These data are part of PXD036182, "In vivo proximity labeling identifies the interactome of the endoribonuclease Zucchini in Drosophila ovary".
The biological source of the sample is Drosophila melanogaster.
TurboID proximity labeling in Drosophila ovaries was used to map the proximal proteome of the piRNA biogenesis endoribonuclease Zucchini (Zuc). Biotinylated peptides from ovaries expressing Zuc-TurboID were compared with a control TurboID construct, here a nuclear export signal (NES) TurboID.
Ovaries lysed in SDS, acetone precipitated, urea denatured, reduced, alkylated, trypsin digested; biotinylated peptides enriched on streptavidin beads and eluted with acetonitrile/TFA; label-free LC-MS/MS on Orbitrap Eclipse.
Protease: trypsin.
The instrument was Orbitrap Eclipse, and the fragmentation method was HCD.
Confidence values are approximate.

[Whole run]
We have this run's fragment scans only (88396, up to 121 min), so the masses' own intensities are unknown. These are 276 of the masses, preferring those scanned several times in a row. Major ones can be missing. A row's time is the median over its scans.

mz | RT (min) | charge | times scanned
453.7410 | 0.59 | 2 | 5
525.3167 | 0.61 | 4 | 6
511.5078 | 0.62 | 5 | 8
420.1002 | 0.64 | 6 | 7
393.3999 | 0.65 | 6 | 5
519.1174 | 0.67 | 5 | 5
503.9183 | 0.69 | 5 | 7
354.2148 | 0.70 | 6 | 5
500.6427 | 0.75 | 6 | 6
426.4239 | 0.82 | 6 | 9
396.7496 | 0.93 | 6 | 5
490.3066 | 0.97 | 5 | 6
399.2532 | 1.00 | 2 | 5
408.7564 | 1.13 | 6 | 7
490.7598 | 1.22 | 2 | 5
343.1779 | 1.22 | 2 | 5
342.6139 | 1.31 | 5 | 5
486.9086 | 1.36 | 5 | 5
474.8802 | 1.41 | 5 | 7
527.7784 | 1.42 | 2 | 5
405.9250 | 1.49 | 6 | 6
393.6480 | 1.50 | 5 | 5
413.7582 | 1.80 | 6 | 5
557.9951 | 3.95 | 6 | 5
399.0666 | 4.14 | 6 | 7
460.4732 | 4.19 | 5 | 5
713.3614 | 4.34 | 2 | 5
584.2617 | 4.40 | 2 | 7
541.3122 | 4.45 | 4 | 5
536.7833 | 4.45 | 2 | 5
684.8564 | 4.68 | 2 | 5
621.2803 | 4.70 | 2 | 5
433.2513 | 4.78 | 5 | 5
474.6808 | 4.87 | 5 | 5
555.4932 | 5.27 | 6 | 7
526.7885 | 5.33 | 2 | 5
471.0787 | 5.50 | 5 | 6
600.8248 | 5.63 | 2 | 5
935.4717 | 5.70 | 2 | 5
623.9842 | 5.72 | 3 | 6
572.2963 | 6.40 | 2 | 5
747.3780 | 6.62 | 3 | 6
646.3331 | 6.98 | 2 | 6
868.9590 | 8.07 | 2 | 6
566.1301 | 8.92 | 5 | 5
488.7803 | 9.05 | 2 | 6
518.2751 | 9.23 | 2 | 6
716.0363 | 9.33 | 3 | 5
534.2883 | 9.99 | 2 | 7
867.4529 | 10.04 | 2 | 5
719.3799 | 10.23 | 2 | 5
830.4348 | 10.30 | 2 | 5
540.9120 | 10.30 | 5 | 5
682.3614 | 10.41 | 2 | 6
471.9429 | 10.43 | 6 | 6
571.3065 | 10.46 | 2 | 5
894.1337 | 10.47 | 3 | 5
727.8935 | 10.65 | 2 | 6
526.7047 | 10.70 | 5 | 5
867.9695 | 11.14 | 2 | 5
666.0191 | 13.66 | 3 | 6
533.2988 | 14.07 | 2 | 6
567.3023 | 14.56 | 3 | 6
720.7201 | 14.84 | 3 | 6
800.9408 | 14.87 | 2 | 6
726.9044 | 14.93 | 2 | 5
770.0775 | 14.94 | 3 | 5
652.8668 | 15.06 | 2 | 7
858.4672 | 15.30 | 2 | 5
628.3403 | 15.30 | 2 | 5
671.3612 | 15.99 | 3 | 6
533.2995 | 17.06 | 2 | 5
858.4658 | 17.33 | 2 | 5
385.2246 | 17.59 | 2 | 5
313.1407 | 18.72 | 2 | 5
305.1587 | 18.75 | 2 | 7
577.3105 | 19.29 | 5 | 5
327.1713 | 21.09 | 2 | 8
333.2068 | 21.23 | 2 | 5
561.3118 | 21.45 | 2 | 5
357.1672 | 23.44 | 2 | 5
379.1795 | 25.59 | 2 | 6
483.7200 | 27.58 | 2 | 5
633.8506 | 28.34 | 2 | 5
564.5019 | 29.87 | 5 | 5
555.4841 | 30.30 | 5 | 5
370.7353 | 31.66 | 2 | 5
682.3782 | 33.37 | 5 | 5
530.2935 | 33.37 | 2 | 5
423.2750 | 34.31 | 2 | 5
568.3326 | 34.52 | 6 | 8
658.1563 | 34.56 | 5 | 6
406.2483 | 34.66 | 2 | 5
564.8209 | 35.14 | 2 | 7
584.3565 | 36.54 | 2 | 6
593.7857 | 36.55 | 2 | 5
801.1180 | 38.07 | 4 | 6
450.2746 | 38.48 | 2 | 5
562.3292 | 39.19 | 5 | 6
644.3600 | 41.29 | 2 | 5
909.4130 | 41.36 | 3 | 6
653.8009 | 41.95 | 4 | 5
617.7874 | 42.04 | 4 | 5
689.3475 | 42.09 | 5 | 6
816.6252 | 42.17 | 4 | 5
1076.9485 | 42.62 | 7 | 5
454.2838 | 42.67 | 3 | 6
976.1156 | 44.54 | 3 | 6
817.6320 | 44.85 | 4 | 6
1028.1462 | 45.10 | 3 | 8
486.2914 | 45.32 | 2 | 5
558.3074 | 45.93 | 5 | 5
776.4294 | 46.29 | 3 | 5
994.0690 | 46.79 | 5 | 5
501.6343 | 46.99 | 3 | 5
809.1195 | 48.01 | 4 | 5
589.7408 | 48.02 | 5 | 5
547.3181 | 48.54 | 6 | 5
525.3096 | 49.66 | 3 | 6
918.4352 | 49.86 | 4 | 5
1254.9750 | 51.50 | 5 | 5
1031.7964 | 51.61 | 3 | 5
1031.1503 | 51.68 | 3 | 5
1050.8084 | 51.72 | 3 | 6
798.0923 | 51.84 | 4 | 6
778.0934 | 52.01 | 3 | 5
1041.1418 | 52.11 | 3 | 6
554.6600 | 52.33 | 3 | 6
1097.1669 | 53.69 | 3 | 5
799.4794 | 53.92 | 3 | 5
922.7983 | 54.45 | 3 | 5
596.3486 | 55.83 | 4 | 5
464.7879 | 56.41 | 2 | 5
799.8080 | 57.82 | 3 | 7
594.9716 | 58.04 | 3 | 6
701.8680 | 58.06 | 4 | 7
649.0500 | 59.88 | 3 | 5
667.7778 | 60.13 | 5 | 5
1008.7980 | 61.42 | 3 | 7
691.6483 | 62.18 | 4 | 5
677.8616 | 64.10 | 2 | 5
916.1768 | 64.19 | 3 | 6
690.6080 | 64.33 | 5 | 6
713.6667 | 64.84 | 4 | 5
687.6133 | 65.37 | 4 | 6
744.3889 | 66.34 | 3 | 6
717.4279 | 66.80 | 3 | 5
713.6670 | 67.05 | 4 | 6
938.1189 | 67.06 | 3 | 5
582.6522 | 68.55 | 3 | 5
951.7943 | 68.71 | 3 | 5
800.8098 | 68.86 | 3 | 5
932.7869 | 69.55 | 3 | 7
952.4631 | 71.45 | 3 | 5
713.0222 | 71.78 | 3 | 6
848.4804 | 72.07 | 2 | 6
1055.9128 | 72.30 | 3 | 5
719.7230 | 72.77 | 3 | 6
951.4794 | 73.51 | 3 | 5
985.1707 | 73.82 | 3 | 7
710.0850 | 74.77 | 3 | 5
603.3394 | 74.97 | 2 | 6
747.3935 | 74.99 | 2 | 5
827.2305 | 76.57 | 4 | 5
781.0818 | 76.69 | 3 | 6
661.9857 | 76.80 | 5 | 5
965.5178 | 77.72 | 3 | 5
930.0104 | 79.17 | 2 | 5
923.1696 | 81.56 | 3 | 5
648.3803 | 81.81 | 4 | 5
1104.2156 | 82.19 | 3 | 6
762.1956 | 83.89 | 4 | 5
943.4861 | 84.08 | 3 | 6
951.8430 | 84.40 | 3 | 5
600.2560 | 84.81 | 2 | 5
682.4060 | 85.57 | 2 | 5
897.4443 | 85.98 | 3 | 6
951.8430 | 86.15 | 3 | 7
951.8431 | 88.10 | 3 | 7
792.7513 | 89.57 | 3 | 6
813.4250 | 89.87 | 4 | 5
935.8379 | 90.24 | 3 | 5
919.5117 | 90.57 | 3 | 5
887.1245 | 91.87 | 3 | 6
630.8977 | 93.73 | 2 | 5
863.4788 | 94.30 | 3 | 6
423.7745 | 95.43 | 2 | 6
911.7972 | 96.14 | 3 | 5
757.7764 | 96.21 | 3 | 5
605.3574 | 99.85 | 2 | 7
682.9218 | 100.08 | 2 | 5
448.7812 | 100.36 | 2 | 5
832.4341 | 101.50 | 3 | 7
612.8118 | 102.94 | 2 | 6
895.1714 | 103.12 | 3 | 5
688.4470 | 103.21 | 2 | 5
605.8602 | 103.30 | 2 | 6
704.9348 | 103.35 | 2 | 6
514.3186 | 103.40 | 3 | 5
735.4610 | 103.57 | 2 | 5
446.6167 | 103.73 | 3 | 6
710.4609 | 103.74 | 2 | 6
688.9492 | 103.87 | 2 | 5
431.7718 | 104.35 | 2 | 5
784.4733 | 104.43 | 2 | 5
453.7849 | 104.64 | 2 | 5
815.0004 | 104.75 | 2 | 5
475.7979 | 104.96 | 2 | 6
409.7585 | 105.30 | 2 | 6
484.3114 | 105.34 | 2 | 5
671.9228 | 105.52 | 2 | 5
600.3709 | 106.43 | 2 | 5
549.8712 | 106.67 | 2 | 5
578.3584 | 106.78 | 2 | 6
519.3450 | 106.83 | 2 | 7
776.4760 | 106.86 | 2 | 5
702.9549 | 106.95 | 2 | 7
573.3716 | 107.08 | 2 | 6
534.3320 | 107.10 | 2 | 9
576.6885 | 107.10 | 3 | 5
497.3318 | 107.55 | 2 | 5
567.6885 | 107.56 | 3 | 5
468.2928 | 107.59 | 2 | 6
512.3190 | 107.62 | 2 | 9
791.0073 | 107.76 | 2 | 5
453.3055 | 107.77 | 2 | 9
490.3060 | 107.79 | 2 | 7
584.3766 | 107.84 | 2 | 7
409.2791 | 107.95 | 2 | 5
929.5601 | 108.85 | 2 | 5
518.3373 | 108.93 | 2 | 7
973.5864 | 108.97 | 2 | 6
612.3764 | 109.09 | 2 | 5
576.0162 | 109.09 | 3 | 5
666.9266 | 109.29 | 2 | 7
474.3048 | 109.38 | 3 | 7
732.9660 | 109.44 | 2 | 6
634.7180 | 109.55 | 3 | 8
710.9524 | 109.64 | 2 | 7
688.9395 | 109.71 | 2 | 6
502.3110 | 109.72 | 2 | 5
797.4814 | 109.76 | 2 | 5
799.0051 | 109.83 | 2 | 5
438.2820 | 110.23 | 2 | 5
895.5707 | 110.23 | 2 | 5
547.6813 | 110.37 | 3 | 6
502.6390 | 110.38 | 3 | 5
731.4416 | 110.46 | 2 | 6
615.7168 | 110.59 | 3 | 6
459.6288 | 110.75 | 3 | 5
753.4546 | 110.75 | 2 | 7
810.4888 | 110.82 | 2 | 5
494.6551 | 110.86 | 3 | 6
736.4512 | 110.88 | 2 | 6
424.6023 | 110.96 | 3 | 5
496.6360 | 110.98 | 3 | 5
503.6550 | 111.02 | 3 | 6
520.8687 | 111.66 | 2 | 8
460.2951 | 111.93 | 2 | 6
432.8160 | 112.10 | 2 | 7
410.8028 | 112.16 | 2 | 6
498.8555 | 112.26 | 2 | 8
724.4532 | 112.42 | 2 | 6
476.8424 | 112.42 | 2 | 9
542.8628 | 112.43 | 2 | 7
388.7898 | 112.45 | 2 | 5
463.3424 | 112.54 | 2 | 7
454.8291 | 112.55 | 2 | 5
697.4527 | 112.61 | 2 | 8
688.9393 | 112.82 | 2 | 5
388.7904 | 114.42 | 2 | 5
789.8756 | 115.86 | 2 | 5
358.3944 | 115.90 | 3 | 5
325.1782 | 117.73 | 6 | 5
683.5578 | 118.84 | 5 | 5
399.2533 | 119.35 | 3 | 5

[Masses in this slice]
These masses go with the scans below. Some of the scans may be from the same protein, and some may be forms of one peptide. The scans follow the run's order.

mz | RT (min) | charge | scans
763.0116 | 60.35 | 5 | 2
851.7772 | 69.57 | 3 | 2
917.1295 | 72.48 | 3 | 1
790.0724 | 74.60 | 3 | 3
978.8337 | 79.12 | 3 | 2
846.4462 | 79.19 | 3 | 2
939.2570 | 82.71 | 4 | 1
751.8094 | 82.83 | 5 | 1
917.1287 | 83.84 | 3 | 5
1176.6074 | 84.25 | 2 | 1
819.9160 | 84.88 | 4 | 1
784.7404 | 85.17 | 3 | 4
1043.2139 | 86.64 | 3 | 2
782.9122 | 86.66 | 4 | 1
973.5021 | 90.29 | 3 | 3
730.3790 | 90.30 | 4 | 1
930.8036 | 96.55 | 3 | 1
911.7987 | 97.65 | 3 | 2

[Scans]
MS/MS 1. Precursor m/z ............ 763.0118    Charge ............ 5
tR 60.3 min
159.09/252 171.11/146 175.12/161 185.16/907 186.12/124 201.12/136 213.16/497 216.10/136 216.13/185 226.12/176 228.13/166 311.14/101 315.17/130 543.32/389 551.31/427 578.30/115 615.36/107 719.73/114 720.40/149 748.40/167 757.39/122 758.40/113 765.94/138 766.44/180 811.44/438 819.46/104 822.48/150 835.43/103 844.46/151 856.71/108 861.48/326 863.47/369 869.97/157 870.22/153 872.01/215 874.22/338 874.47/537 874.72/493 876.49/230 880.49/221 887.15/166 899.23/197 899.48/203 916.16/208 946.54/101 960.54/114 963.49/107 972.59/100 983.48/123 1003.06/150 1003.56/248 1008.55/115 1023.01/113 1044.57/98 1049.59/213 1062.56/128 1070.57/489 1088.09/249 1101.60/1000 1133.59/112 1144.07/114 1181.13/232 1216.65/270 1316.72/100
Ions assigned: -
Proposed peptide: no reliable match

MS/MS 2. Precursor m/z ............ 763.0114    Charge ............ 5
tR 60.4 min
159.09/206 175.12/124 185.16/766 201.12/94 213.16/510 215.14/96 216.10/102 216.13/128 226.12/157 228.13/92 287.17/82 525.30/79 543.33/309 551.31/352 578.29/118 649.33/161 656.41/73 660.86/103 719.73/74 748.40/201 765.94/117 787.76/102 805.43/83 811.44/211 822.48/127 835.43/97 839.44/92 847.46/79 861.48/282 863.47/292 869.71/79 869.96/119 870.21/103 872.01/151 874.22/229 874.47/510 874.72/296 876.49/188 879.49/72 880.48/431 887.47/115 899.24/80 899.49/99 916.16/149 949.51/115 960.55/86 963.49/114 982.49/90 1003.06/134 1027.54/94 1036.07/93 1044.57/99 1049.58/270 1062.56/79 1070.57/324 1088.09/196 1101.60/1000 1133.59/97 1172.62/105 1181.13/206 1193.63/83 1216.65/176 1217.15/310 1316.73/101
Ions assigned: -
Proposed peptide: unidentified

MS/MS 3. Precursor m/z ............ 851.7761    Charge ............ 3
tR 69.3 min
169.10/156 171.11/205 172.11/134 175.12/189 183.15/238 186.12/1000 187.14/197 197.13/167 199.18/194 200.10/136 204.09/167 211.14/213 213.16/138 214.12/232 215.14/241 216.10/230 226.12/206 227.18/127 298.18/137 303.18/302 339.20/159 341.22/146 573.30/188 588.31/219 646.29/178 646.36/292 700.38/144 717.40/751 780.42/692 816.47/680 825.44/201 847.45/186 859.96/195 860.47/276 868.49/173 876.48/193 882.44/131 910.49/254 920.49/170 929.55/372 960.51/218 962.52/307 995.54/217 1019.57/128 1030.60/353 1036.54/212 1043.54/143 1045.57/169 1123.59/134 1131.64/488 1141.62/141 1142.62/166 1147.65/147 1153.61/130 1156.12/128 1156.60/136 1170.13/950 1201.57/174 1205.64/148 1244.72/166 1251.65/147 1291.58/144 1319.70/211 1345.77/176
Ions assigned: 646.36 y6 | 717.40 y7 +A | 816.47 y8 +V | 929.55 y9 +L | 1030.60 y10 +T | 1131.64 y11 +T | 1244.72 y12 +L | 1345.77 y13 +T | 868.49 y17^2 | 962.52 y19^2 +GM | 216.10 b2 +NT | 186.12 y2-H2O | 172.11 y3-NH3^2 | 859.96 y17-NH3^2 | 1291.58 b13-H2O | 860.47 y17-NH3^2 isotope
Proposed peptide: NTGPLM(+15.99)GMATAFTLTTLVATNARGK
Confidence: 85%
Not ruled out: none
Source protein: NADH dehydrogenase [ubiquinone] 1 alpha subcomplex subunit 11 (ND-B14.7, Q7JYH3)

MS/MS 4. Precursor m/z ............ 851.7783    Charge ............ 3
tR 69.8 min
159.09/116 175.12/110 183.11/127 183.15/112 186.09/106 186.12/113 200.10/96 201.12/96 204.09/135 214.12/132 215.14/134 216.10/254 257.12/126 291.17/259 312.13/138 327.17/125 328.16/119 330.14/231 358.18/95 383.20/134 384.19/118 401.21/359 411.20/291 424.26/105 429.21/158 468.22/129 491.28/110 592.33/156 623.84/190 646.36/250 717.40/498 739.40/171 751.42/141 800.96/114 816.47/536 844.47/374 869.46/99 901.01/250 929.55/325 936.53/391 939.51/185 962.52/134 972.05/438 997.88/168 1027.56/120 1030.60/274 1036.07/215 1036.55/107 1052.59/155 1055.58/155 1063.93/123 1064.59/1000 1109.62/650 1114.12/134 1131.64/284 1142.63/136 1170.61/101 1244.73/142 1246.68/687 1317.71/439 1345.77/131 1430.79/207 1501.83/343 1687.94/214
The same precursor as scan 3. The peaks in common include scan 3's y7, y8, y9, y10, y11, y12, y13 and y19^2.
Ions assigned: 646.36 y6 | 717.40 y7 +A | 816.47 y8 +V | 929.55 y9 +L | 1030.60 y10 +T | 1131.64 y11 +T | 1244.73 y12 +L | 1345.77 y13 +T | 962.52 y19^2 | 216.10 b2 +NT | 186.12 y2-H2O
Proposed peptide: NTGPLM(+15.99)GMATAFTLTTLVATNARGK
Confidence: 85%
Not ruled out: none
Source protein: NADH dehydrogenase [ubiquinone] 1 alpha subcomplex subunit 11 (ND-B14.7, Q7JYH3)

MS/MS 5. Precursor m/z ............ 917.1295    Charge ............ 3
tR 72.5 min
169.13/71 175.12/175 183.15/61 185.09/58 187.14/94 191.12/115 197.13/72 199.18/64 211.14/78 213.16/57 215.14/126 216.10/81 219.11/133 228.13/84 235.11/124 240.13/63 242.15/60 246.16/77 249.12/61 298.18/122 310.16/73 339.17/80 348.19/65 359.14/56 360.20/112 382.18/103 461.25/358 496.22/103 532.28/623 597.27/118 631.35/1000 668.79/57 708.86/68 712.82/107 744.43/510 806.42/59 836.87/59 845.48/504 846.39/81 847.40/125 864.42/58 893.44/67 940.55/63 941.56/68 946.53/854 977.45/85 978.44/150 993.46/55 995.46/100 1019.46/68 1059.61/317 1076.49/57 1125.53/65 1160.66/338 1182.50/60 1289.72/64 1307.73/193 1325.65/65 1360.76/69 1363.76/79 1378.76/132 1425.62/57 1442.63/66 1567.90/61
Ions assigned: 175.12 y1 +R | 246.16 y2 +A | 360.20 y3 +N | 461.25 y4 +T | 532.28 y5 +A | 631.35 y6 +V | 744.43 y7 +L | 845.48 y8 +T | 946.53 y9 +T | 1059.61 y10 +L | 1160.66 y11 +T | 1307.73 y12 +F | 1378.76 y13 +A | 219.11 b2 +FA | 382.18 b3 +Y | 496.22 b4 +N | 597.27 b5 +T | 864.42 b8 +GPL | 995.46 b9 +M | 1289.72 y12-H2O | 1360.76 y13-H2O | 847.40 b8-NH3 | 977.45 b9-H2O | 978.44 b9-NH3 | 1425.62 b14-NH3 | 191.12 a2 | 183.15 internal-PL-CO | 187.14 internal-TL-CO | 197.13 internal-TL-H2O | 211.14 internal-PL | 213.16 internal-LV | 215.14 internal-TL | 216.10 internal-NT | 235.11 internal-AY | 249.12 internal-FT
Proposed peptide: FAYNTGPLMGM(+15.99)ATAFTLTTLVATNAR
Confidence: 98%
Not ruled out: none
Source protein: NADH dehydrogenase [ubiquinone] 1 alpha subcomplex subunit 11 (ND-B14.7, Q7JYH3)

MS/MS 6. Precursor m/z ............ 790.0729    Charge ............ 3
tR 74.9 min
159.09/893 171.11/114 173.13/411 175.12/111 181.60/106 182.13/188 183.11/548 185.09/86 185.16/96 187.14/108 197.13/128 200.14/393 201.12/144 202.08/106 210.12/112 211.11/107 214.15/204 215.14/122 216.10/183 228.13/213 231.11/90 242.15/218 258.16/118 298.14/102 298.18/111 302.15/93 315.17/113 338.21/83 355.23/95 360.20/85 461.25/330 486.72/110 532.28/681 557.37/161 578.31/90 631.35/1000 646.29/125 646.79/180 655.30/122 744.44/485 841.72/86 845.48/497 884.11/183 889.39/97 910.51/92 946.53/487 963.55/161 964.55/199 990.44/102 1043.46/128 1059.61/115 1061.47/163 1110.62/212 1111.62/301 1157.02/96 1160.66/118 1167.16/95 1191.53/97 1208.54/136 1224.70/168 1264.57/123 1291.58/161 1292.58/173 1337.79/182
Against scan 3, the neutral mass is about 185.11 Da lighter. The peaks in common include scan 3's b2. Moved by the same mass: that scan's y6 to 461.25 (y4 here), y7 to 532.28 (y5 here), y8 to 631.35 (y6 here), y9 to 744.44 (y7 here), y10 to 845.48 (y8 here).
Ions assigned: 175.12 y1 +R | 360.20 y3 +NA | 461.25 y4 +T | 532.28 y5 +A | 631.35 y6 +V | 744.44 y7 +L | 845.48 y8 +T | 946.53 y9 +T | 1059.61 y10 +L | 1160.66 y11 +T | 216.10 b2 +NT | 889.39 b9 | 990.44 b10 +T | 1061.47 b11 +A | 1208.54 b12 +F | 1043.46 b11-H2O | 1191.53 b12-NH3 | 1291.58 b13-H2O | 1292.58 b13-H2O isotope
Proposed peptide: NTGPLM(+15.99)GMATAFTLTTLVATNAR
Confidence: 50%
Not ruled out: NTGPLMGM(+15.99)ATAFTLTTLVATNAR 45%
Source protein: NADH dehydrogenase [ubiquinone] 1 alpha subcomplex subunit 11 (ND-B14.7, Q7JYH3)

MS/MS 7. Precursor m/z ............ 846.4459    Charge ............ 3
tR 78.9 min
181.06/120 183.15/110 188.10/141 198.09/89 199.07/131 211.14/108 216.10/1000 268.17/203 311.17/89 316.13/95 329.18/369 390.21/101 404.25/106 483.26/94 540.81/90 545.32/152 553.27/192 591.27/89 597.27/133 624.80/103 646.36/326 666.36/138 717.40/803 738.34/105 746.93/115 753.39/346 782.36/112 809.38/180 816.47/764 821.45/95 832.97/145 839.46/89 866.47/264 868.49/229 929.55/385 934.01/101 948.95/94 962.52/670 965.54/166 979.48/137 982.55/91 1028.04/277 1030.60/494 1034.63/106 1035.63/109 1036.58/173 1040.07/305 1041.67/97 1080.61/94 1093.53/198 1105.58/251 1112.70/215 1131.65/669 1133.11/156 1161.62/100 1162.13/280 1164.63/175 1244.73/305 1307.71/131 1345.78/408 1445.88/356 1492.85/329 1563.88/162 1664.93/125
Compared with scan 3, the neutral mass is about 15.99 Da lighter. Recurring here: scan 3's y8, y9, y10, y11, y12, y13, y17^2 and y19^2.
Ions assigned: 545.32 y5 | 646.36 y6 +T | 717.40 y7 +A | 816.47 y8 +V | 929.55 y9 +L | 1030.60 y10 +T | 1131.65 y11 +T | 1244.73 y12 +L | 1345.78 y13 +T | 1492.85 y14 +F | 746.93 y14^2 | 1563.88 y15 +A | 1664.93 y16 +T | 832.97 y16^2 | 868.49 y17^2 +A | 934.01 y18^2 +M | 962.52 y19^2 +G | 1028.04 y20^2 +M | 1133.11 y22^2 +PL | 1161.62 y23^2 +G | 216.10 b2 +NT | 483.26 b5 +GPL | 198.09 b2-H2O | 199.07 b2-NH3 | 597.27 b6-NH3 | 188.10 a2 | 183.15 internal-PL-CO | 211.14 internal-PL | 268.17 internal-GPL
Proposed peptide: NTGPLMGMATAFTLTTLVATNARGK
Confidence: 99%
Not ruled out: none
Source protein: NADH dehydrogenase [ubiquinone] 1 alpha subcomplex subunit 11 (ND-B14.7, Q7JYH3)

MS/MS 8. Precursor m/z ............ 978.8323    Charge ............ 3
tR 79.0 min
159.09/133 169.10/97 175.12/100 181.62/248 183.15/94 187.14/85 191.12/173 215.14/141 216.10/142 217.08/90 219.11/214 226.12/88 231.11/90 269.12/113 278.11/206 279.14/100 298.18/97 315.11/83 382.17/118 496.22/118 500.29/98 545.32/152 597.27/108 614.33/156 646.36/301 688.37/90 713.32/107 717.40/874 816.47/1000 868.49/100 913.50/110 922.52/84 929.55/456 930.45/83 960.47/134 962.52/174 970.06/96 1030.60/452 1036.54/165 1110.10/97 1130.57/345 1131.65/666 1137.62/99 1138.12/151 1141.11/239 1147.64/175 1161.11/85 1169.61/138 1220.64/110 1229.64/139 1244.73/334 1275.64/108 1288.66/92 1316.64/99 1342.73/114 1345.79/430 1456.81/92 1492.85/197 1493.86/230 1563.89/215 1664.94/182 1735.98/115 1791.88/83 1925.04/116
Relative to scan 5, the neutral mass is about 185.11 Da heavier. Shared peaks include scan 5's b2, b3, b4 and b5. Shifted by that mass: that scan's y3 to 545.32 (y5 here), y4 to 646.36 (y6 here), y5 to 717.40 (y7 here), y6 to 816.47 (y8 here), y7 to 929.55 (y9 here).
Ions assigned: 545.32 y5 | 646.36 y6 +T | 717.40 y7 +A | 816.47 y8 +V | 929.55 y9 +L | 1030.60 y10 +T | 1131.65 y11 +T | 1244.73 y12 +L | 1345.79 y13 +T | 1492.85 y14 +F | 1563.89 y15 +A | 1664.94 y16 +T | 1735.98 y17 +A | 868.49 y17^2 | 962.52 y19^2 +GM | 1141.11 y22^2 +PLM(+15.99) | 1169.61 y23^2 +G | 219.11 b2 +FA | 382.17 b3 +Y | 496.22 b4 +N | 597.27 b5 +T | 1137.62 y23-CH4SO^2 | 1161.11 y23-NH3^2 | 191.12 a2 | 187.14 internal-TL-CO | 215.14 internal-TL | 216.10 internal-NT | 278.11 internal-YN | 1493.86 y14 isotope
Proposed peptide: FAYNTGPLM(+15.99)GMATAFTLTTLVATNARGK
Confidence: 95%
Not ruled out: none
Source protein: NADH dehydrogenase [ubiquinone] 1 alpha subcomplex subunit 11 (ND-B14.7, Q7JYH3)

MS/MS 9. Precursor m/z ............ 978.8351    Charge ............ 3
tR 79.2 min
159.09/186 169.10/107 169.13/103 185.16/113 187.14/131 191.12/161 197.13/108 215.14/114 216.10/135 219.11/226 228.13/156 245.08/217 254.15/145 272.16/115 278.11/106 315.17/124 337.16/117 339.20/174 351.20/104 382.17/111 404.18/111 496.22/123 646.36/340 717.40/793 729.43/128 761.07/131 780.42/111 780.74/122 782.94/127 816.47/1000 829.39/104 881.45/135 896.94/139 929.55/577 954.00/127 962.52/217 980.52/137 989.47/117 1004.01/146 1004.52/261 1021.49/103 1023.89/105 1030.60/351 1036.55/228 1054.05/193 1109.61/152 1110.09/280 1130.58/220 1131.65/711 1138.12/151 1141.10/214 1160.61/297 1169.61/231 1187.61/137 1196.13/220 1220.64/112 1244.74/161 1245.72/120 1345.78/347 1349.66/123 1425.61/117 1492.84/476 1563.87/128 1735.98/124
The same precursor as scan 8 and at about the same time. The peaks in common include scan 8's y12, y13, y14, y15, y17, y19^2, y22^2 and y23^2.
Ions assigned: 646.36 y6 | 717.40 y7 +A | 816.47 y8 +V | 929.55 y9 +L | 1030.60 y10 +T | 1131.65 y11 +T | 1244.74 y12 +L | 1345.78 y13 +T | 1492.84 y14 +F | 1563.87 y15 +A | 1735.98 y17 +AT | 962.52 y19^2 +GM | 1141.10 y22^2 +PLM(+15.99) | 1169.61 y23^2 +G | 219.11 b2 +FA | 382.17 b3 +Y | 496.22 b4 +N | 954.00 y19-NH3^2 | 1160.61 y23-H2O^2 | 1425.61 b14-NH3 | 191.12 a2 | 187.14 internal-TL-CO | 197.13 internal-TL-H2O | 215.14 internal-TL | 216.10 internal-NT | 254.15 internal-VAT-H2O | 272.16 internal-VAT | 278.11 internal-YN
Proposed peptide: FAYNTGPLM(+15.99)GMATAFTLTTLVATNARGK
Confidence: 95%
Not ruled out: none
Source protein: NADH dehydrogenase [ubiquinone] 1 alpha subcomplex subunit 11 (ND-B14.7, Q7JYH3)

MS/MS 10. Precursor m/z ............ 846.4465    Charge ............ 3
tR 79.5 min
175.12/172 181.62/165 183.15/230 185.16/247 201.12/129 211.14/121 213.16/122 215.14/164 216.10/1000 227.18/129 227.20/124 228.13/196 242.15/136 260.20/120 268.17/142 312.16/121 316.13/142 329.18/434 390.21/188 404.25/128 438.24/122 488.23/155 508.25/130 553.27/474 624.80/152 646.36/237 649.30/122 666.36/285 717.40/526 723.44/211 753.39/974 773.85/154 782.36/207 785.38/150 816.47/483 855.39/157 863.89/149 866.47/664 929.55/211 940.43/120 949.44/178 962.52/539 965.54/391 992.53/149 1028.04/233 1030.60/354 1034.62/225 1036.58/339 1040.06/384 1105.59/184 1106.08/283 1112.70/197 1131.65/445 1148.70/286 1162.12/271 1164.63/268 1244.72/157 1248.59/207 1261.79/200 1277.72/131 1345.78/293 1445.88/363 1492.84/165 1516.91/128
The same precursor as scan 7. Shared peaks include scan 7's y9, y10, y11, y12, y13, y14, y19^2 and y20^2.
Ions assigned: 646.36 y6 | 717.40 y7 +A | 816.47 y8 +V | 929.55 y9 +L | 1030.60 y10 +T | 1131.65 y11 +T | 1244.72 y12 +L | 1345.78 y13 +T | 1492.84 y14 +F | 962.52 y19^2 | 1028.04 y20^2 +M | 216.10 b2 +NT | 855.39 b9-H2O | 268.17 internal-GPL
Proposed peptide: NTGPLMGMATAFTLTTLVATNARGK
Confidence: 99%
Not ruled out: none
Source protein: NADH dehydrogenase [ubiquinone] 1 alpha subcomplex subunit 11 (ND-B14.7, Q7JYH3)

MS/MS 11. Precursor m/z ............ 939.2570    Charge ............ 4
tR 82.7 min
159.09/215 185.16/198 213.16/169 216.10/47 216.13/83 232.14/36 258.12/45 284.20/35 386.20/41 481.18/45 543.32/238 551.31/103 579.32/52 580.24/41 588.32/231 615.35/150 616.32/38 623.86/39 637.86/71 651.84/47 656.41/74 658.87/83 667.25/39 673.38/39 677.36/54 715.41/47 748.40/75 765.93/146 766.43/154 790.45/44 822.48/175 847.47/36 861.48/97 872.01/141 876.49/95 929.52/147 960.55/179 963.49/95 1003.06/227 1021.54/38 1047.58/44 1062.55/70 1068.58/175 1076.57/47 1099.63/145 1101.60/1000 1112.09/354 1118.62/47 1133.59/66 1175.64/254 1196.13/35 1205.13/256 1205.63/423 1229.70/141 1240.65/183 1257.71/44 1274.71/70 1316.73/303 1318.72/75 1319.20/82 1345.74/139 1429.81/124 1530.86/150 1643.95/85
Ions assigned: 232.14 y2 +GR | 543.32 y5 +PTL | 656.41 y6 +L | 876.49 y8 +GY | 1101.60 y10 +PQ | 551.31 y10^2 | 1229.70 y11 +K | 615.35 y11^2 | 1316.73 y12 +S | 658.87 y12^2 | 1429.81 y13 +L | 715.41 y13^2 | 1530.86 y14 +T | 765.93 y14^2 | 1643.95 y15 +L | 822.48 y15^2 | 872.01 y16^2 +V | 929.52 y17^2 +D | 1003.06 y18^2 +F | 1068.58 y19^2 +M | 1112.09 y20^2 +S | 1205.13 y21^2 +W | 1240.65 y22^2 +A | 213.16 b2 +IV | 284.20 b3 +A | 790.45 b7 | 861.48 b8 +A | 960.55 b9 +V | 1047.58 b10 +S | 1118.62 b11 +A | 1175.64 b12 +G | 588.32 b12^2 | 1274.71 b13 +V | 637.86 b13^2 | 1345.74 b14 +A | 673.38 b14^2 | 1196.13 y21-H2O^2 | 579.32 b12-H2O^2 | 185.16 a2 | 216.10 internal-TN | 216.13 internal-SK | 258.12 internal-AW | 386.20 internal-VATN | 481.18 internal-SMFD | 159.09 imm(W) | 766.43 y14^2 isotope | 1205.63 y21^2 isotope
Proposed peptide: IVATNKYAVSAGVAWSMFDVLTLSKPQGYLPTLGR
Confidence: 99%
Not ruled out: none
Source protein: NADH dehydrogenase [ubiquinone] 1 alpha subcomplex subunit 11 (ND-B14.7, Q7JYH3)

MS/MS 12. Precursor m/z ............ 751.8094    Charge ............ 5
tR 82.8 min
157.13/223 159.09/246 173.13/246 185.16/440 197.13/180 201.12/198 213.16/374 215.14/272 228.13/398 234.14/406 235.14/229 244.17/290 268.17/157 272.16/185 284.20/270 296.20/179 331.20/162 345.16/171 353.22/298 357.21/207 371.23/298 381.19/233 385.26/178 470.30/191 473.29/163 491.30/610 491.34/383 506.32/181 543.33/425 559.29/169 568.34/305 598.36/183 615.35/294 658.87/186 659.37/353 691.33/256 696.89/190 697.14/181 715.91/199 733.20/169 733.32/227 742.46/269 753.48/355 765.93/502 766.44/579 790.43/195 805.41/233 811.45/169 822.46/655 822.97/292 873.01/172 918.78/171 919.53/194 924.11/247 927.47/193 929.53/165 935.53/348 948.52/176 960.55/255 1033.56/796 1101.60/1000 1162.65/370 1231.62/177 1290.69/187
Ions assigned: 543.33 y5 | 1101.60 y10 | 615.35 y11^2 +K | 658.87 y12^2 +S | 765.93 y14^2 +TL | 929.53 y17^2 +DVL | 213.16 b2 +IV | 284.20 b3 +A | 960.55 b9 | 185.16 a2 | 228.13 internal-AGV | 272.16 internal-VAT | 345.16 internal-AWS | 559.29 internal-PQGYL | 159.09 imm(W) | 659.37 y12^2 isotope | 766.44 y14^2 isotope
Proposed peptide: IVATNKYAVSAGVAWSMFDVLTLSKPQGYLPTLGR as its M+1 isotope
Confidence: 90%
Not ruled out: none
Source protein: NADH dehydrogenase [ubiquinone] 1 alpha subcomplex subunit 11 (ND-B14.7, Q7JYH3)

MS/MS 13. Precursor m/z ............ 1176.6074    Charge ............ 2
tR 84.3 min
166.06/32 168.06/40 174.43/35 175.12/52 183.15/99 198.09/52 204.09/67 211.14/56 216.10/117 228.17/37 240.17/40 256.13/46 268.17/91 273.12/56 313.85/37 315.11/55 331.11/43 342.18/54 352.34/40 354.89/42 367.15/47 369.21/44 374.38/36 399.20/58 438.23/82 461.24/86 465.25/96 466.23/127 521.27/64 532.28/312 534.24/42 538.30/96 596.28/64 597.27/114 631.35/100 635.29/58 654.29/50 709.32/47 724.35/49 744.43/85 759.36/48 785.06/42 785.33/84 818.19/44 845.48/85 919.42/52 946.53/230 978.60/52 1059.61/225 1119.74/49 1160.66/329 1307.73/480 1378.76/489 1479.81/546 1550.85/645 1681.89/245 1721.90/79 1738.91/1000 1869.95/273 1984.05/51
Relative to scan 7, the neutral mass is about 185.12 Da lighter. Shared peaks include scan 7's b2. Moved by the same mass: that scan's y6 to 461.24 (y4 here), y7 to 532.28 (y5 here), y8 to 631.35 (y6 here), y9 to 744.43 (y7 here), y10 to 845.48 (y8 here).
Ions assigned: 175.12 y1 +R | 461.24 y4 +TNA | 532.28 y5 +A | 631.35 y6 +V | 744.43 y7 +L | 845.48 y8 +T | 946.53 y9 +T | 1059.61 y10 +L | 1160.66 y11 +T | 1307.73 y12 +F | 1378.76 y13 +A | 1479.81 y14 +T | 1550.85 y15 +A | 1681.89 y16 +M | 1738.91 y17 +G | 1869.95 y18 +M | 216.10 b2 +NT | 273.12 b3 +G | 198.09 b2-H2O | 465.25 b5-H2O | 466.23 b5-NH3 | 596.28 b6-H2O | 597.27 b6-NH3 | 654.29 b7-NH3 | 785.33 b8-NH3 | 183.15 internal-PL-CO | 211.14 internal-PL | 256.13 internal-TGP | 268.17 internal-GPL | 342.18 internal-PLM | 369.21 internal-TGPL | 399.20 internal-GPLM
Proposed peptide: NTGPLMGMATAFTLTTLVATNAR
Confidence: 99%
Not ruled out: none
Source protein: NADH dehydrogenase [ubiquinone] 1 alpha subcomplex subunit 11 (ND-B14.7, Q7JYH3)

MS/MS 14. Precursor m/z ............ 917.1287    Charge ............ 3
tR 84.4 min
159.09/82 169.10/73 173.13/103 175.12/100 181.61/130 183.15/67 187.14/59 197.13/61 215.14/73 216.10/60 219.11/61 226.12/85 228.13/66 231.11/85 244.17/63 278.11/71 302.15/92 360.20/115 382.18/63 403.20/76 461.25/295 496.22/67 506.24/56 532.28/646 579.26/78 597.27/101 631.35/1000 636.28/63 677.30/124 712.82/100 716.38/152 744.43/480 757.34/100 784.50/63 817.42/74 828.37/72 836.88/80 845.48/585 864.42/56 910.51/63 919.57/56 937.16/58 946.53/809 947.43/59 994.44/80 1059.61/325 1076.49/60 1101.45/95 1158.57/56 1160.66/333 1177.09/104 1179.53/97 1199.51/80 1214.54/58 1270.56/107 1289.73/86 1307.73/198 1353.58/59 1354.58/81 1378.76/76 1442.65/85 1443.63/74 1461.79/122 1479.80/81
The same precursor as scan 5, but 12 min later. A modification may sit on another residue here, which would move the fragments between the two sites. Shared peaks include scan 5's y6, y7, y8, y9, y10, y11, y12 and y13.
Ions assigned: 175.12 y1 +R | 360.20 y3 +NA | 461.25 y4 +T | 532.28 y5 +A | 631.35 y6 +V | 744.43 y7 +L | 845.48 y8 +T | 946.53 y9 +T | 1059.61 y10 +L | 1160.66 y11 +T | 1307.73 y12 +F | 1378.76 y13 +A | 219.11 b2 +FA | 382.18 b3 +Y | 496.22 b4 +N | 597.27 b5 +T | 864.42 b8 +GPL | 1199.51 b11 +M(+15.99)GM | 1270.56 b12 +A | 1442.65 b14 +TA | 1289.73 y12-H2O | 1461.79 y14-H2O | 579.26 b5-H2O | 994.44 b9-NH3 | 1354.58 b13-NH3 | 187.14 internal-TL-CO | 197.13 internal-TL-H2O | 215.14 internal-TL | 216.10 internal-NT | 278.11 internal-YN
Proposed peptide: FAYNTGPLM(+15.99)GMATAFTLTTLVATNAR
Confidence: 65%
Not ruled out: FAYNTGPLMGM(+15.99)ATAFTLTTLVATNAR 35%
Source protein: NADH dehydrogenase [ubiquinone] 1 alpha subcomplex subunit 11 (ND-B14.7, Q7JYH3)

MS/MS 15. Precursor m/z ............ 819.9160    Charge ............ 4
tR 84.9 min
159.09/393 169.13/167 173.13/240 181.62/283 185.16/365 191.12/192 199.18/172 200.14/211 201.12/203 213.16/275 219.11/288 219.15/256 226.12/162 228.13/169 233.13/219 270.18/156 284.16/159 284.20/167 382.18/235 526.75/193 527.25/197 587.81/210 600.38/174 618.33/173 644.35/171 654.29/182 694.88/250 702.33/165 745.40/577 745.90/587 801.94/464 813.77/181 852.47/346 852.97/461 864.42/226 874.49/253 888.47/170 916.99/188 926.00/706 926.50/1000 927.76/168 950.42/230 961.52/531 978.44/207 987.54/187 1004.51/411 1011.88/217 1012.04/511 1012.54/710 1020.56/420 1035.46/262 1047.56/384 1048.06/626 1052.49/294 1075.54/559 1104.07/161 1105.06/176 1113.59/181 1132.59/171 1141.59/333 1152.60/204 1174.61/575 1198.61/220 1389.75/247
Relative to scan 5, this peptide measures about 527.27 Da heavier. The peaks in common include that scan's b2, b3 and b8.
Ions assigned: 1004.51 y9 | 1075.54 y10 +A | 1174.61 y11 +V | 587.81 y11^2 | 644.35 y12^2 +L | 694.88 y13^2 +T | 745.40 y14^2 +T | 801.94 y15^2 +L | 852.47 y16^2 +T | 926.00 y17^2 +F | 961.52 y18^2 +A | 1012.04 y19^2 +T | 1047.56 y20^2 +A | 1141.59 y22^2 +GM | 219.11 b2 +FA | 382.18 b3 +Y | 654.29 b6 +NTG | 864.42 b8 +PL | 1052.49 b10 +MG | 916.99 y17-H2O^2 | 1104.07 y21-H2O^2 | 1132.59 y22-H2O^2 | 1198.61 y23-NH3^2 | 978.44 b9-NH3 | 1035.46 b10-NH3 | 191.12 a2 | 185.16 internal-LV-CO | 213.16 internal-LV | 284.20 internal-LVA | 745.90 y14^2 isotope | 852.97 y16^2 isotope | 926.50 y17^2 isotope | 1012.54 y19^2 isotope | 1048.06 y20^2 isotope
Proposed peptide: FAYNTGPLMGMATAFTLTTLVATNARGKDDK
Confidence: 99%
Not ruled out: none
Source protein: NADH dehydrogenase [ubiquinone] 1 alpha subcomplex subunit 11 (ND-B14.7, Q7JYH3)

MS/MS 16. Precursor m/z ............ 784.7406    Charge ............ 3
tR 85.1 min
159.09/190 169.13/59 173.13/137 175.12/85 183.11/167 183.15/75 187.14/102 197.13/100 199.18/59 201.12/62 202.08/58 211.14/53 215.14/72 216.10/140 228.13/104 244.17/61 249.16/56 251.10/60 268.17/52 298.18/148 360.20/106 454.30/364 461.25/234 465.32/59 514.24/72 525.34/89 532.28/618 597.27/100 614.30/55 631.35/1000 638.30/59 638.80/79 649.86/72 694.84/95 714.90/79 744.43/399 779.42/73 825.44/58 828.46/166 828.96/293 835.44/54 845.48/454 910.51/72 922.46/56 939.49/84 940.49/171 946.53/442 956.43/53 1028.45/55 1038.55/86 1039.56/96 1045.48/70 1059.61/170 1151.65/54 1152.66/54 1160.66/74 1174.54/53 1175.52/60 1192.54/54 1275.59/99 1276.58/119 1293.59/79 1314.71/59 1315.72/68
Same neutral mass as scan 13, at another charge. Shared peaks include scan 13's y4, y5, y6, y7, y8, y9, y10 and y11.
Ions assigned: 175.12 y1 +R | 360.20 y3 +NA | 461.25 y4 +T | 532.28 y5 +A | 631.35 y6 +V | 744.43 y7 +L | 845.48 y8 +T | 946.53 y9 +T | 1059.61 y10 +L | 1160.66 y11 +T | 216.10 b2 +NT | 614.30 b6 | 1045.48 b11 | 1192.54 b12 +F | 1293.59 b13 +T | 828.46 y8-NH3 | 597.27 b6-NH3 | 956.43 b10-H2O | 1028.45 b11-NH3 | 1174.54 b12-H2O | 1175.52 b12-NH3 | 1275.59 b13-H2O | 183.15 internal-PL-CO | 187.14 internal-TL-CO | 197.13 internal-TL-H2O | 211.14 internal-PL | 215.14 internal-TL | 268.17 internal-GPL | 1276.58 b13-H2O isotope
Proposed peptide: NTGPLMGMATAFTLTTLVATNAR
Confidence: 99%
Not ruled out: none
Source protein: NADH dehydrogenase [ubiquinone] 1 alpha subcomplex subunit 11 (ND-B14.7, Q7JYH3)

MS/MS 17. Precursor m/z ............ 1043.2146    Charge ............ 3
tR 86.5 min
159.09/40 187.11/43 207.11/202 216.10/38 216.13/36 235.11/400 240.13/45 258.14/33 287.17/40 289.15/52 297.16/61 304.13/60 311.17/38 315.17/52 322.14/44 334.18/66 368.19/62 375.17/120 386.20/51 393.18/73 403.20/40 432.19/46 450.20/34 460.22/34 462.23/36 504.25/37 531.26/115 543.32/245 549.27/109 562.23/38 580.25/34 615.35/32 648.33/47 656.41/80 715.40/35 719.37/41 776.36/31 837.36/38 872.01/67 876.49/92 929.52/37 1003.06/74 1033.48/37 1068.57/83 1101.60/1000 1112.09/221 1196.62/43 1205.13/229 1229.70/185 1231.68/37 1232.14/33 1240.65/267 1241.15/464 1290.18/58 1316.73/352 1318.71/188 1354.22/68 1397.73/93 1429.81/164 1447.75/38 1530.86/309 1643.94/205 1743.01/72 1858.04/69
Relative to scan 11, this peptide measures about 626.38 Da lighter. The peaks in common include scan 11's y15, y16^2, y17^2, y18^2, y19^2, y20^2, y21^2 and y22^2. Shifted by that mass: scan 11's b8 to 235.11 (b2 here), b9 to 334.18 (b3 here), b12 to 549.27 (b6 here), b13 to 648.33 (b7 here), b14 to 719.37 (b8 here).
Ions assigned: 543.32 y5 | 656.41 y6 +L | 876.49 y8 +GY | 1101.60 y10 +PQ | 1229.70 y11 +K | 615.35 y11^2 | 1316.73 y12 +S | 1429.81 y13 +L | 715.40 y13^2 | 1530.86 y14 +T | 1643.94 y15 +L | 1743.01 y16 +V | 872.01 y16^2 | 1858.04 y17 +D | 929.52 y17^2 | 1003.06 y18^2 +F | 1068.57 y19^2 +M | 1112.09 y20^2 +S | 1205.13 y21^2 +W | 1240.65 y22^2 +A | 1290.18 y23^2 +V | 1318.71 y24^2 +G | 1354.22 y25^2 +A | 1397.73 y26^2 +S | 235.11 b2 +YA | 334.18 b3 +V | 549.27 b6 +SAG | 648.33 b7 +V | 719.37 b8 +A | 1196.62 y21-NH3^2 | 1232.14 y22-NH3^2 | 403.20 b4-H2O | 531.26 b6-H2O | 207.11 a2 | 187.11 internal-VS | 216.10 internal-SAG | 216.13 internal-SK | 240.13 internal-AVS-H2O | 258.14 internal-AVS | 315.17 internal-VSAG | 462.23 internal-QGYL | 159.09 imm(W) | 1241.15 y22^2 isotope
Proposed peptide: YAVSAGVAWSMFDVLTLSKPQGYLPTLGR
Confidence: 99%
Not ruled out: none
Source protein: NADH dehydrogenase [ubiquinone] 1 alpha subcomplex subunit 11 (ND-B14.7, Q7JYH3)

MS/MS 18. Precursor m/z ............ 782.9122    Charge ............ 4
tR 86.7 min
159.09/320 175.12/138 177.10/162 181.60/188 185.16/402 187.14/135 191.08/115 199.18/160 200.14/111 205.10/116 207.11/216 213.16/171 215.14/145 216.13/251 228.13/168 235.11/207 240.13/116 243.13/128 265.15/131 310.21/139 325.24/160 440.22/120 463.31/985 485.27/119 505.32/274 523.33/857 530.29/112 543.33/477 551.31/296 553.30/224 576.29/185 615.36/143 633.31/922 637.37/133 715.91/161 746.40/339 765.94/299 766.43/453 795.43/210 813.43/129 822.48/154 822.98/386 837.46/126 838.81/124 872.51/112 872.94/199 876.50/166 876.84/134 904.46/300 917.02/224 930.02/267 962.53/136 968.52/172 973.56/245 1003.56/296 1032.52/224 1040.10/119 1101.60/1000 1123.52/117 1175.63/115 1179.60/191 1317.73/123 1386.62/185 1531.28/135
Ions assigned: 175.12 y1 +R | 543.33 y5 | 876.50 y8 +GYL | 1101.60 y10 +PQ | 551.31 y10^2 | 615.36 y11^2 +K | 765.94 y14^2 +TLS | 822.48 y15^2 +L | 235.11 b2 +YA | 1123.52 b11 | 207.11 a2 | 228.13 internal-AGV | 159.09 imm(W) | 766.43 y14^2 isotope | 822.98 y15^2 isotope
Proposed peptide: YAVSAGVAWSMFDVLTLSKPQGYLPTLGR as its M+1 isotope
Confidence: 90%
Not ruled out: none
Source protein: NADH dehydrogenase [ubiquinone] 1 alpha subcomplex subunit 11 (ND-B14.7, Q7JYH3)

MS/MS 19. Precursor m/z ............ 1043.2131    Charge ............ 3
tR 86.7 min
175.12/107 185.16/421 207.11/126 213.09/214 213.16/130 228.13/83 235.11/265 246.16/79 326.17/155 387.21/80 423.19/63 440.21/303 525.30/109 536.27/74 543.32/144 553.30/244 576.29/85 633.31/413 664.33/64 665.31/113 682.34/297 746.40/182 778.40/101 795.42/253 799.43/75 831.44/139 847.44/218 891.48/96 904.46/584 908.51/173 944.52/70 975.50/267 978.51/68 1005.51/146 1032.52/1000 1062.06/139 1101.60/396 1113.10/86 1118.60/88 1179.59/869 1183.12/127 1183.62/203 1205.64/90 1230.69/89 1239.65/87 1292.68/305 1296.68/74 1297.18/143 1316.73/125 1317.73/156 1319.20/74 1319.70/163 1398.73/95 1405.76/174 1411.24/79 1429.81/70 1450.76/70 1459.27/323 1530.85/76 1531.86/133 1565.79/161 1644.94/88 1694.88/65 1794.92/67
Same precursor as scan 17 and at about the same time. Shared peaks include that scan's b2, y5, y10, y12, y13 and y14.
Ions assigned: 175.12 y1 +R | 543.32 y5 | 1101.60 y10 | 1316.73 y12 +SK | 1429.81 y13 +L | 1530.85 y14 +T | 235.11 b2 +YA | 207.11 a2 | 1317.73 y12 isotope | 1531.86 y14 isotope
Proposed peptide: YAVSAGVAWSMFDVLTLSKPQGYLPTLGR
Confidence: 90%
Not ruled out: none
Source protein: NADH dehydrogenase [ubiquinone] 1 alpha subcomplex subunit 11 (ND-B14.7, Q7JYH3)

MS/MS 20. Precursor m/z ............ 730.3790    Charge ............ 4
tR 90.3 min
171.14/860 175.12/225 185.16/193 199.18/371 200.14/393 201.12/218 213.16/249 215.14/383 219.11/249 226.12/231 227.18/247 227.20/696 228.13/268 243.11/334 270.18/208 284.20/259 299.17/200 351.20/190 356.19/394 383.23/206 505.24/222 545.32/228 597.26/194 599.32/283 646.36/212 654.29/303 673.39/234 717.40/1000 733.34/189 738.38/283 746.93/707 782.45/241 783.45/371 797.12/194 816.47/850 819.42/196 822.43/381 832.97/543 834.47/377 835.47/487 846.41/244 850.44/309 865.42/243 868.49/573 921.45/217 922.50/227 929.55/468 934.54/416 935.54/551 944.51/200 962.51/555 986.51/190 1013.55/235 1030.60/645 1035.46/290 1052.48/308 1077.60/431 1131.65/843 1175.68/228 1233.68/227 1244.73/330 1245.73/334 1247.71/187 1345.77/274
Compared with scan 8, the neutral mass is about 15.99 Da lighter. Shared peaks include that scan's y8, y9, y10, y11, y12, y13, y17^2 and y19^2.
Ions assigned: 545.32 y5 | 646.36 y6 +T | 717.40 y7 +A | 816.47 y8 +V | 929.55 y9 +L | 1030.60 y10 +T | 1131.65 y11 +T | 1244.73 y12 +L | 1345.77 y13 +T | 673.39 y13^2 | 746.93 y14^2 +F | 782.45 y15^2 +A | 832.97 y16^2 +T | 868.49 y17^2 +A | 962.51 y19^2 +GM | 219.11 b2 +FA | 597.26 b5 +YNT | 654.29 b6 +G | 1052.48 b10 | 733.34 b7-H2O | 846.41 b8-H2O | 1035.46 b10-NH3 | 185.16 internal-LV-CO | 213.16 internal-LV | 215.14 internal-TL | 284.20 internal-LVA | 1245.73 y12 isotope
Proposed peptide: FAYNTGPLMGMATAFTLTTLVATNARGK
Confidence: 99%
Not ruled out: none
Source protein: NADH dehydrogenase [ubiquinone] 1 alpha subcomplex subunit 11 (ND-B14.7, Q7JYH3)

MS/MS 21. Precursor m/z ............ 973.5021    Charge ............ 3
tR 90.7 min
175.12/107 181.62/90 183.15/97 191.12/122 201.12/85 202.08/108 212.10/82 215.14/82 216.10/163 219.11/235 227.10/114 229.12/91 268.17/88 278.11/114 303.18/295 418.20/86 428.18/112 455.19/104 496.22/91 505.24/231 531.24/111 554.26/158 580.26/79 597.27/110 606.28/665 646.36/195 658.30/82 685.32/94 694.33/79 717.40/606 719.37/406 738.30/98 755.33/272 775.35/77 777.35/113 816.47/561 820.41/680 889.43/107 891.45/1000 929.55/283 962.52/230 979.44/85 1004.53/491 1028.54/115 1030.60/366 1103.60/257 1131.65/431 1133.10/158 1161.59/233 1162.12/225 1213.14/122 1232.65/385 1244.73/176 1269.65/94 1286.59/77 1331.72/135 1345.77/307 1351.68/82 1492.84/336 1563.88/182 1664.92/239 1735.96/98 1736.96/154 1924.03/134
The same neutral mass as scan 20, in a different charge state and at about the same time. Shared peaks include that scan's y7, y8, y9, y10, y11, y12, y13 and y19^2.
Ions assigned: 646.36 y6 | 717.40 y7 +A | 816.47 y8 +V | 929.55 y9 +L | 1030.60 y10 +T | 1131.65 y11 +T | 1244.73 y12 +L | 1345.77 y13 +T | 1492.84 y14 +F | 1563.88 y15 +A | 1664.92 y16 +T | 1735.96 y17 +A | 1924.03 y19 +GM | 962.52 y19^2 | 1133.10 y22^2 +PLM | 219.11 b2 +FA | 496.22 b4 +YN | 597.27 b5 +T | 191.12 a2 | 268.17 internal-GPL | 1736.96 y17 isotope
Proposed peptide: FAYNTGPLMGMATAFTLTTLVATNARGK
Confidence: 99%
Not ruled out: none
Source protein: NADH dehydrogenase [ubiquinone] 1 alpha subcomplex subunit 11 (ND-B14.7, Q7JYH3)
Likely co-fragmented peptide: SNPENNVGLM(+15.99)TLSNTVEVLATLTSDAGR/3 at m/z 973.82, with 175.12 y1 | 202.08 b2 | 303.18 y3 | 418.20 y4 | 428.18 b4 | 505.24 y5 | 606.28 y6 | 719.37 y7 | 755.33 b7 | 820.41 y8 | 891.45 y9 | 1004.53 y10 | 1103.60 y11 | 1232.65 y12 | 1331.72 y13

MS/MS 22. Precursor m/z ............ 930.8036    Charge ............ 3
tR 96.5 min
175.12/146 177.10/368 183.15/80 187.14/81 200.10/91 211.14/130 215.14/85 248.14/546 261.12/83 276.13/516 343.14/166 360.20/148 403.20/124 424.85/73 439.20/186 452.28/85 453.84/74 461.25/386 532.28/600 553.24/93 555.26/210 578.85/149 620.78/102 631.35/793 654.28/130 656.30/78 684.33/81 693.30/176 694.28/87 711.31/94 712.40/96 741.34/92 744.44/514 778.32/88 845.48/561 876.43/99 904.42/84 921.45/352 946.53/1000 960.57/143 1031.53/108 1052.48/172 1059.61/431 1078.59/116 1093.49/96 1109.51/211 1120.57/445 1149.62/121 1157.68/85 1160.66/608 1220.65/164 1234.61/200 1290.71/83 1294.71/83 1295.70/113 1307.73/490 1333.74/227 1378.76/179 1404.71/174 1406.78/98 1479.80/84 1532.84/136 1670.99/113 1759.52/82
Relative to scan 5, the neutral mass is about 41.02 Da heavier. The peaks in common include scan 5's y6, y7, y8, y9, y10, y11, y12 and y13.
Ions assigned: 175.12 y1 +R | 360.20 y3 +NA | 461.25 y4 +T | 532.28 y5 +A | 631.35 y6 +V | 744.44 y7 +L | 845.48 y8 +T | 946.53 y9 +T | 1059.61 y10 +L | 1160.66 y11 +T | 1307.73 y12 +F | 1378.76 y13 +A | 276.13 b2 +(+57.02)-FA | 439.20 b3 +Y | 553.24 b4 +N | 654.28 b5 +T | 711.31 b6 +G | 921.45 b8 +PL | 1052.48 b9 +M | 1109.51 b10 +G | 1290.71 y12-NH3 | 1532.84 y15-H2O | 1031.53 y20-H2O^2 | 693.30 b6-H2O | 694.28 b6-NH3 | 904.42 b8-NH3 | 177.10 a1 | 248.14 a2 | 183.15 internal-PL-CO | 187.14 internal-TL-CO | 211.14 internal-PL | 215.14 internal-TL
Proposed peptide: (+57.02)-FAYNTGPLMGMATAFTLTTLVATNAR
Confidence: 60%
Not ruled out: none
Source protein: NADH dehydrogenase [ubiquinone] 1 alpha subcomplex subunit 11 (ND-B14.7, Q7JYH3), if the peptide is right

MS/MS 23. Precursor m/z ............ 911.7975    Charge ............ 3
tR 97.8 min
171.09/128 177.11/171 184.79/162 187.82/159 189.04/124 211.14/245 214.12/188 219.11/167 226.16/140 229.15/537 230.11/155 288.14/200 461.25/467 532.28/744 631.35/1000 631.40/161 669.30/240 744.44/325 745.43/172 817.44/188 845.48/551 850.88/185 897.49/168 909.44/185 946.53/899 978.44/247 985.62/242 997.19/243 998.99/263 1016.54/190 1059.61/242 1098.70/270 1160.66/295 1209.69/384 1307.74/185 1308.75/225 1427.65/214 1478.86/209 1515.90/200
Compared with scan 5, this peptide measures about 16.00 Da lighter. The peaks in common include scan 5's y5, y6, y7, y8, y9, y10, y11 and y12.
Ions assigned: 461.25 y4 | 532.28 y5 +A | 631.35 y6 +V | 744.44 y7 +L | 845.48 y8 +T | 946.53 y9 +T | 1059.61 y10 +L | 1160.66 y11 +T | 1307.74 y12 +F | 219.11 b2 +FA | 978.44 b9-NH3 | 211.14 internal-PL | 1308.75 y12 isotope
Proposed peptide: FAYNTGPLMGMATAFTLTTLVATNAR
Confidence: 90%
Not ruled out: none
Source protein: NADH dehydrogenase [ubiquinone] 1 alpha subcomplex subunit 11 (ND-B14.7, Q7JYH3)

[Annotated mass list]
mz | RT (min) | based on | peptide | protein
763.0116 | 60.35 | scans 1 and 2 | not assigned | -
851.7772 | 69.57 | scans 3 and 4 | NTGPLM(+15.99)GMATAFTLTTLVATNARGK | ND-B14.7
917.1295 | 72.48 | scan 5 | FAYNTGPLMGM(+15.99)ATAFTLTTLVATNAR | ND-B14.7
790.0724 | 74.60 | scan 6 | NTGPLM(+15.99)GMATAFTLTTLVATNAR (site uncertain) | ND-B14.7
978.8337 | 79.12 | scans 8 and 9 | FAYNTGPLM(+15.99)GMATAFTLTTLVATNARGK | ND-B14.7
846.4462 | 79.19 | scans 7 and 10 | NTGPLMGMATAFTLTTLVATNARGK | ND-B14.7
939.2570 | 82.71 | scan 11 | IVATNKYAVSAGVAWSMFDVLTLSKPQGYLPTLGR | ND-B14.7
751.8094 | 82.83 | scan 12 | IVATNKYAVSAGVAWSMFDVLTLSKPQGYLPTLGR as its M+1 isotope | ND-B14.7
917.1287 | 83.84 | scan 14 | FAYNTGPLM(+15.99)GMATAFTLTTLVATNAR (site uncertain) | ND-B14.7
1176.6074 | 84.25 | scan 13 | NTGPLMGMATAFTLTTLVATNAR | ND-B14.7
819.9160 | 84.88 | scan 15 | FAYNTGPLMGMATAFTLTTLVATNARGKDDK | ND-B14.7
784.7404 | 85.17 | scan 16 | NTGPLMGMATAFTLTTLVATNAR | ND-B14.7
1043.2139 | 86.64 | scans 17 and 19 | YAVSAGVAWSMFDVLTLSKPQGYLPTLGR | ND-B14.7
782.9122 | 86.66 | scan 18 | YAVSAGVAWSMFDVLTLSKPQGYLPTLGR as its M+1 isotope | ND-B14.7
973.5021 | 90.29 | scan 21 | FAYNTGPLMGMATAFTLTTLVATNARGK | ND-B14.7
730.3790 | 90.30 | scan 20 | FAYNTGPLMGMATAFTLTTLVATNARGK | ND-B14.7
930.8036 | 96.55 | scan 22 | (+57.02)-FAYNTGPLMGMATAFTLTTLVATNAR (uncertain) | ND-B14.7, if the peptide is right
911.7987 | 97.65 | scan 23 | FAYNTGPLMGMATAFTLTTLVATNAR | ND-B14.7

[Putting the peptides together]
- Scans 3, 4, 5, 6, 7, 8, 9, 10, 11, 12, 13, 14, 15, 16, 17, 18, 19, 20, 21 and 23: 7 peptides of NADH dehydrogenase [ubiquinone] 1 alpha subcomplex subunit 11 (ND-B14.7, Q7JYH3). These scans cover residues 21-86 of its 170 residues. Scan 22 may belong here too.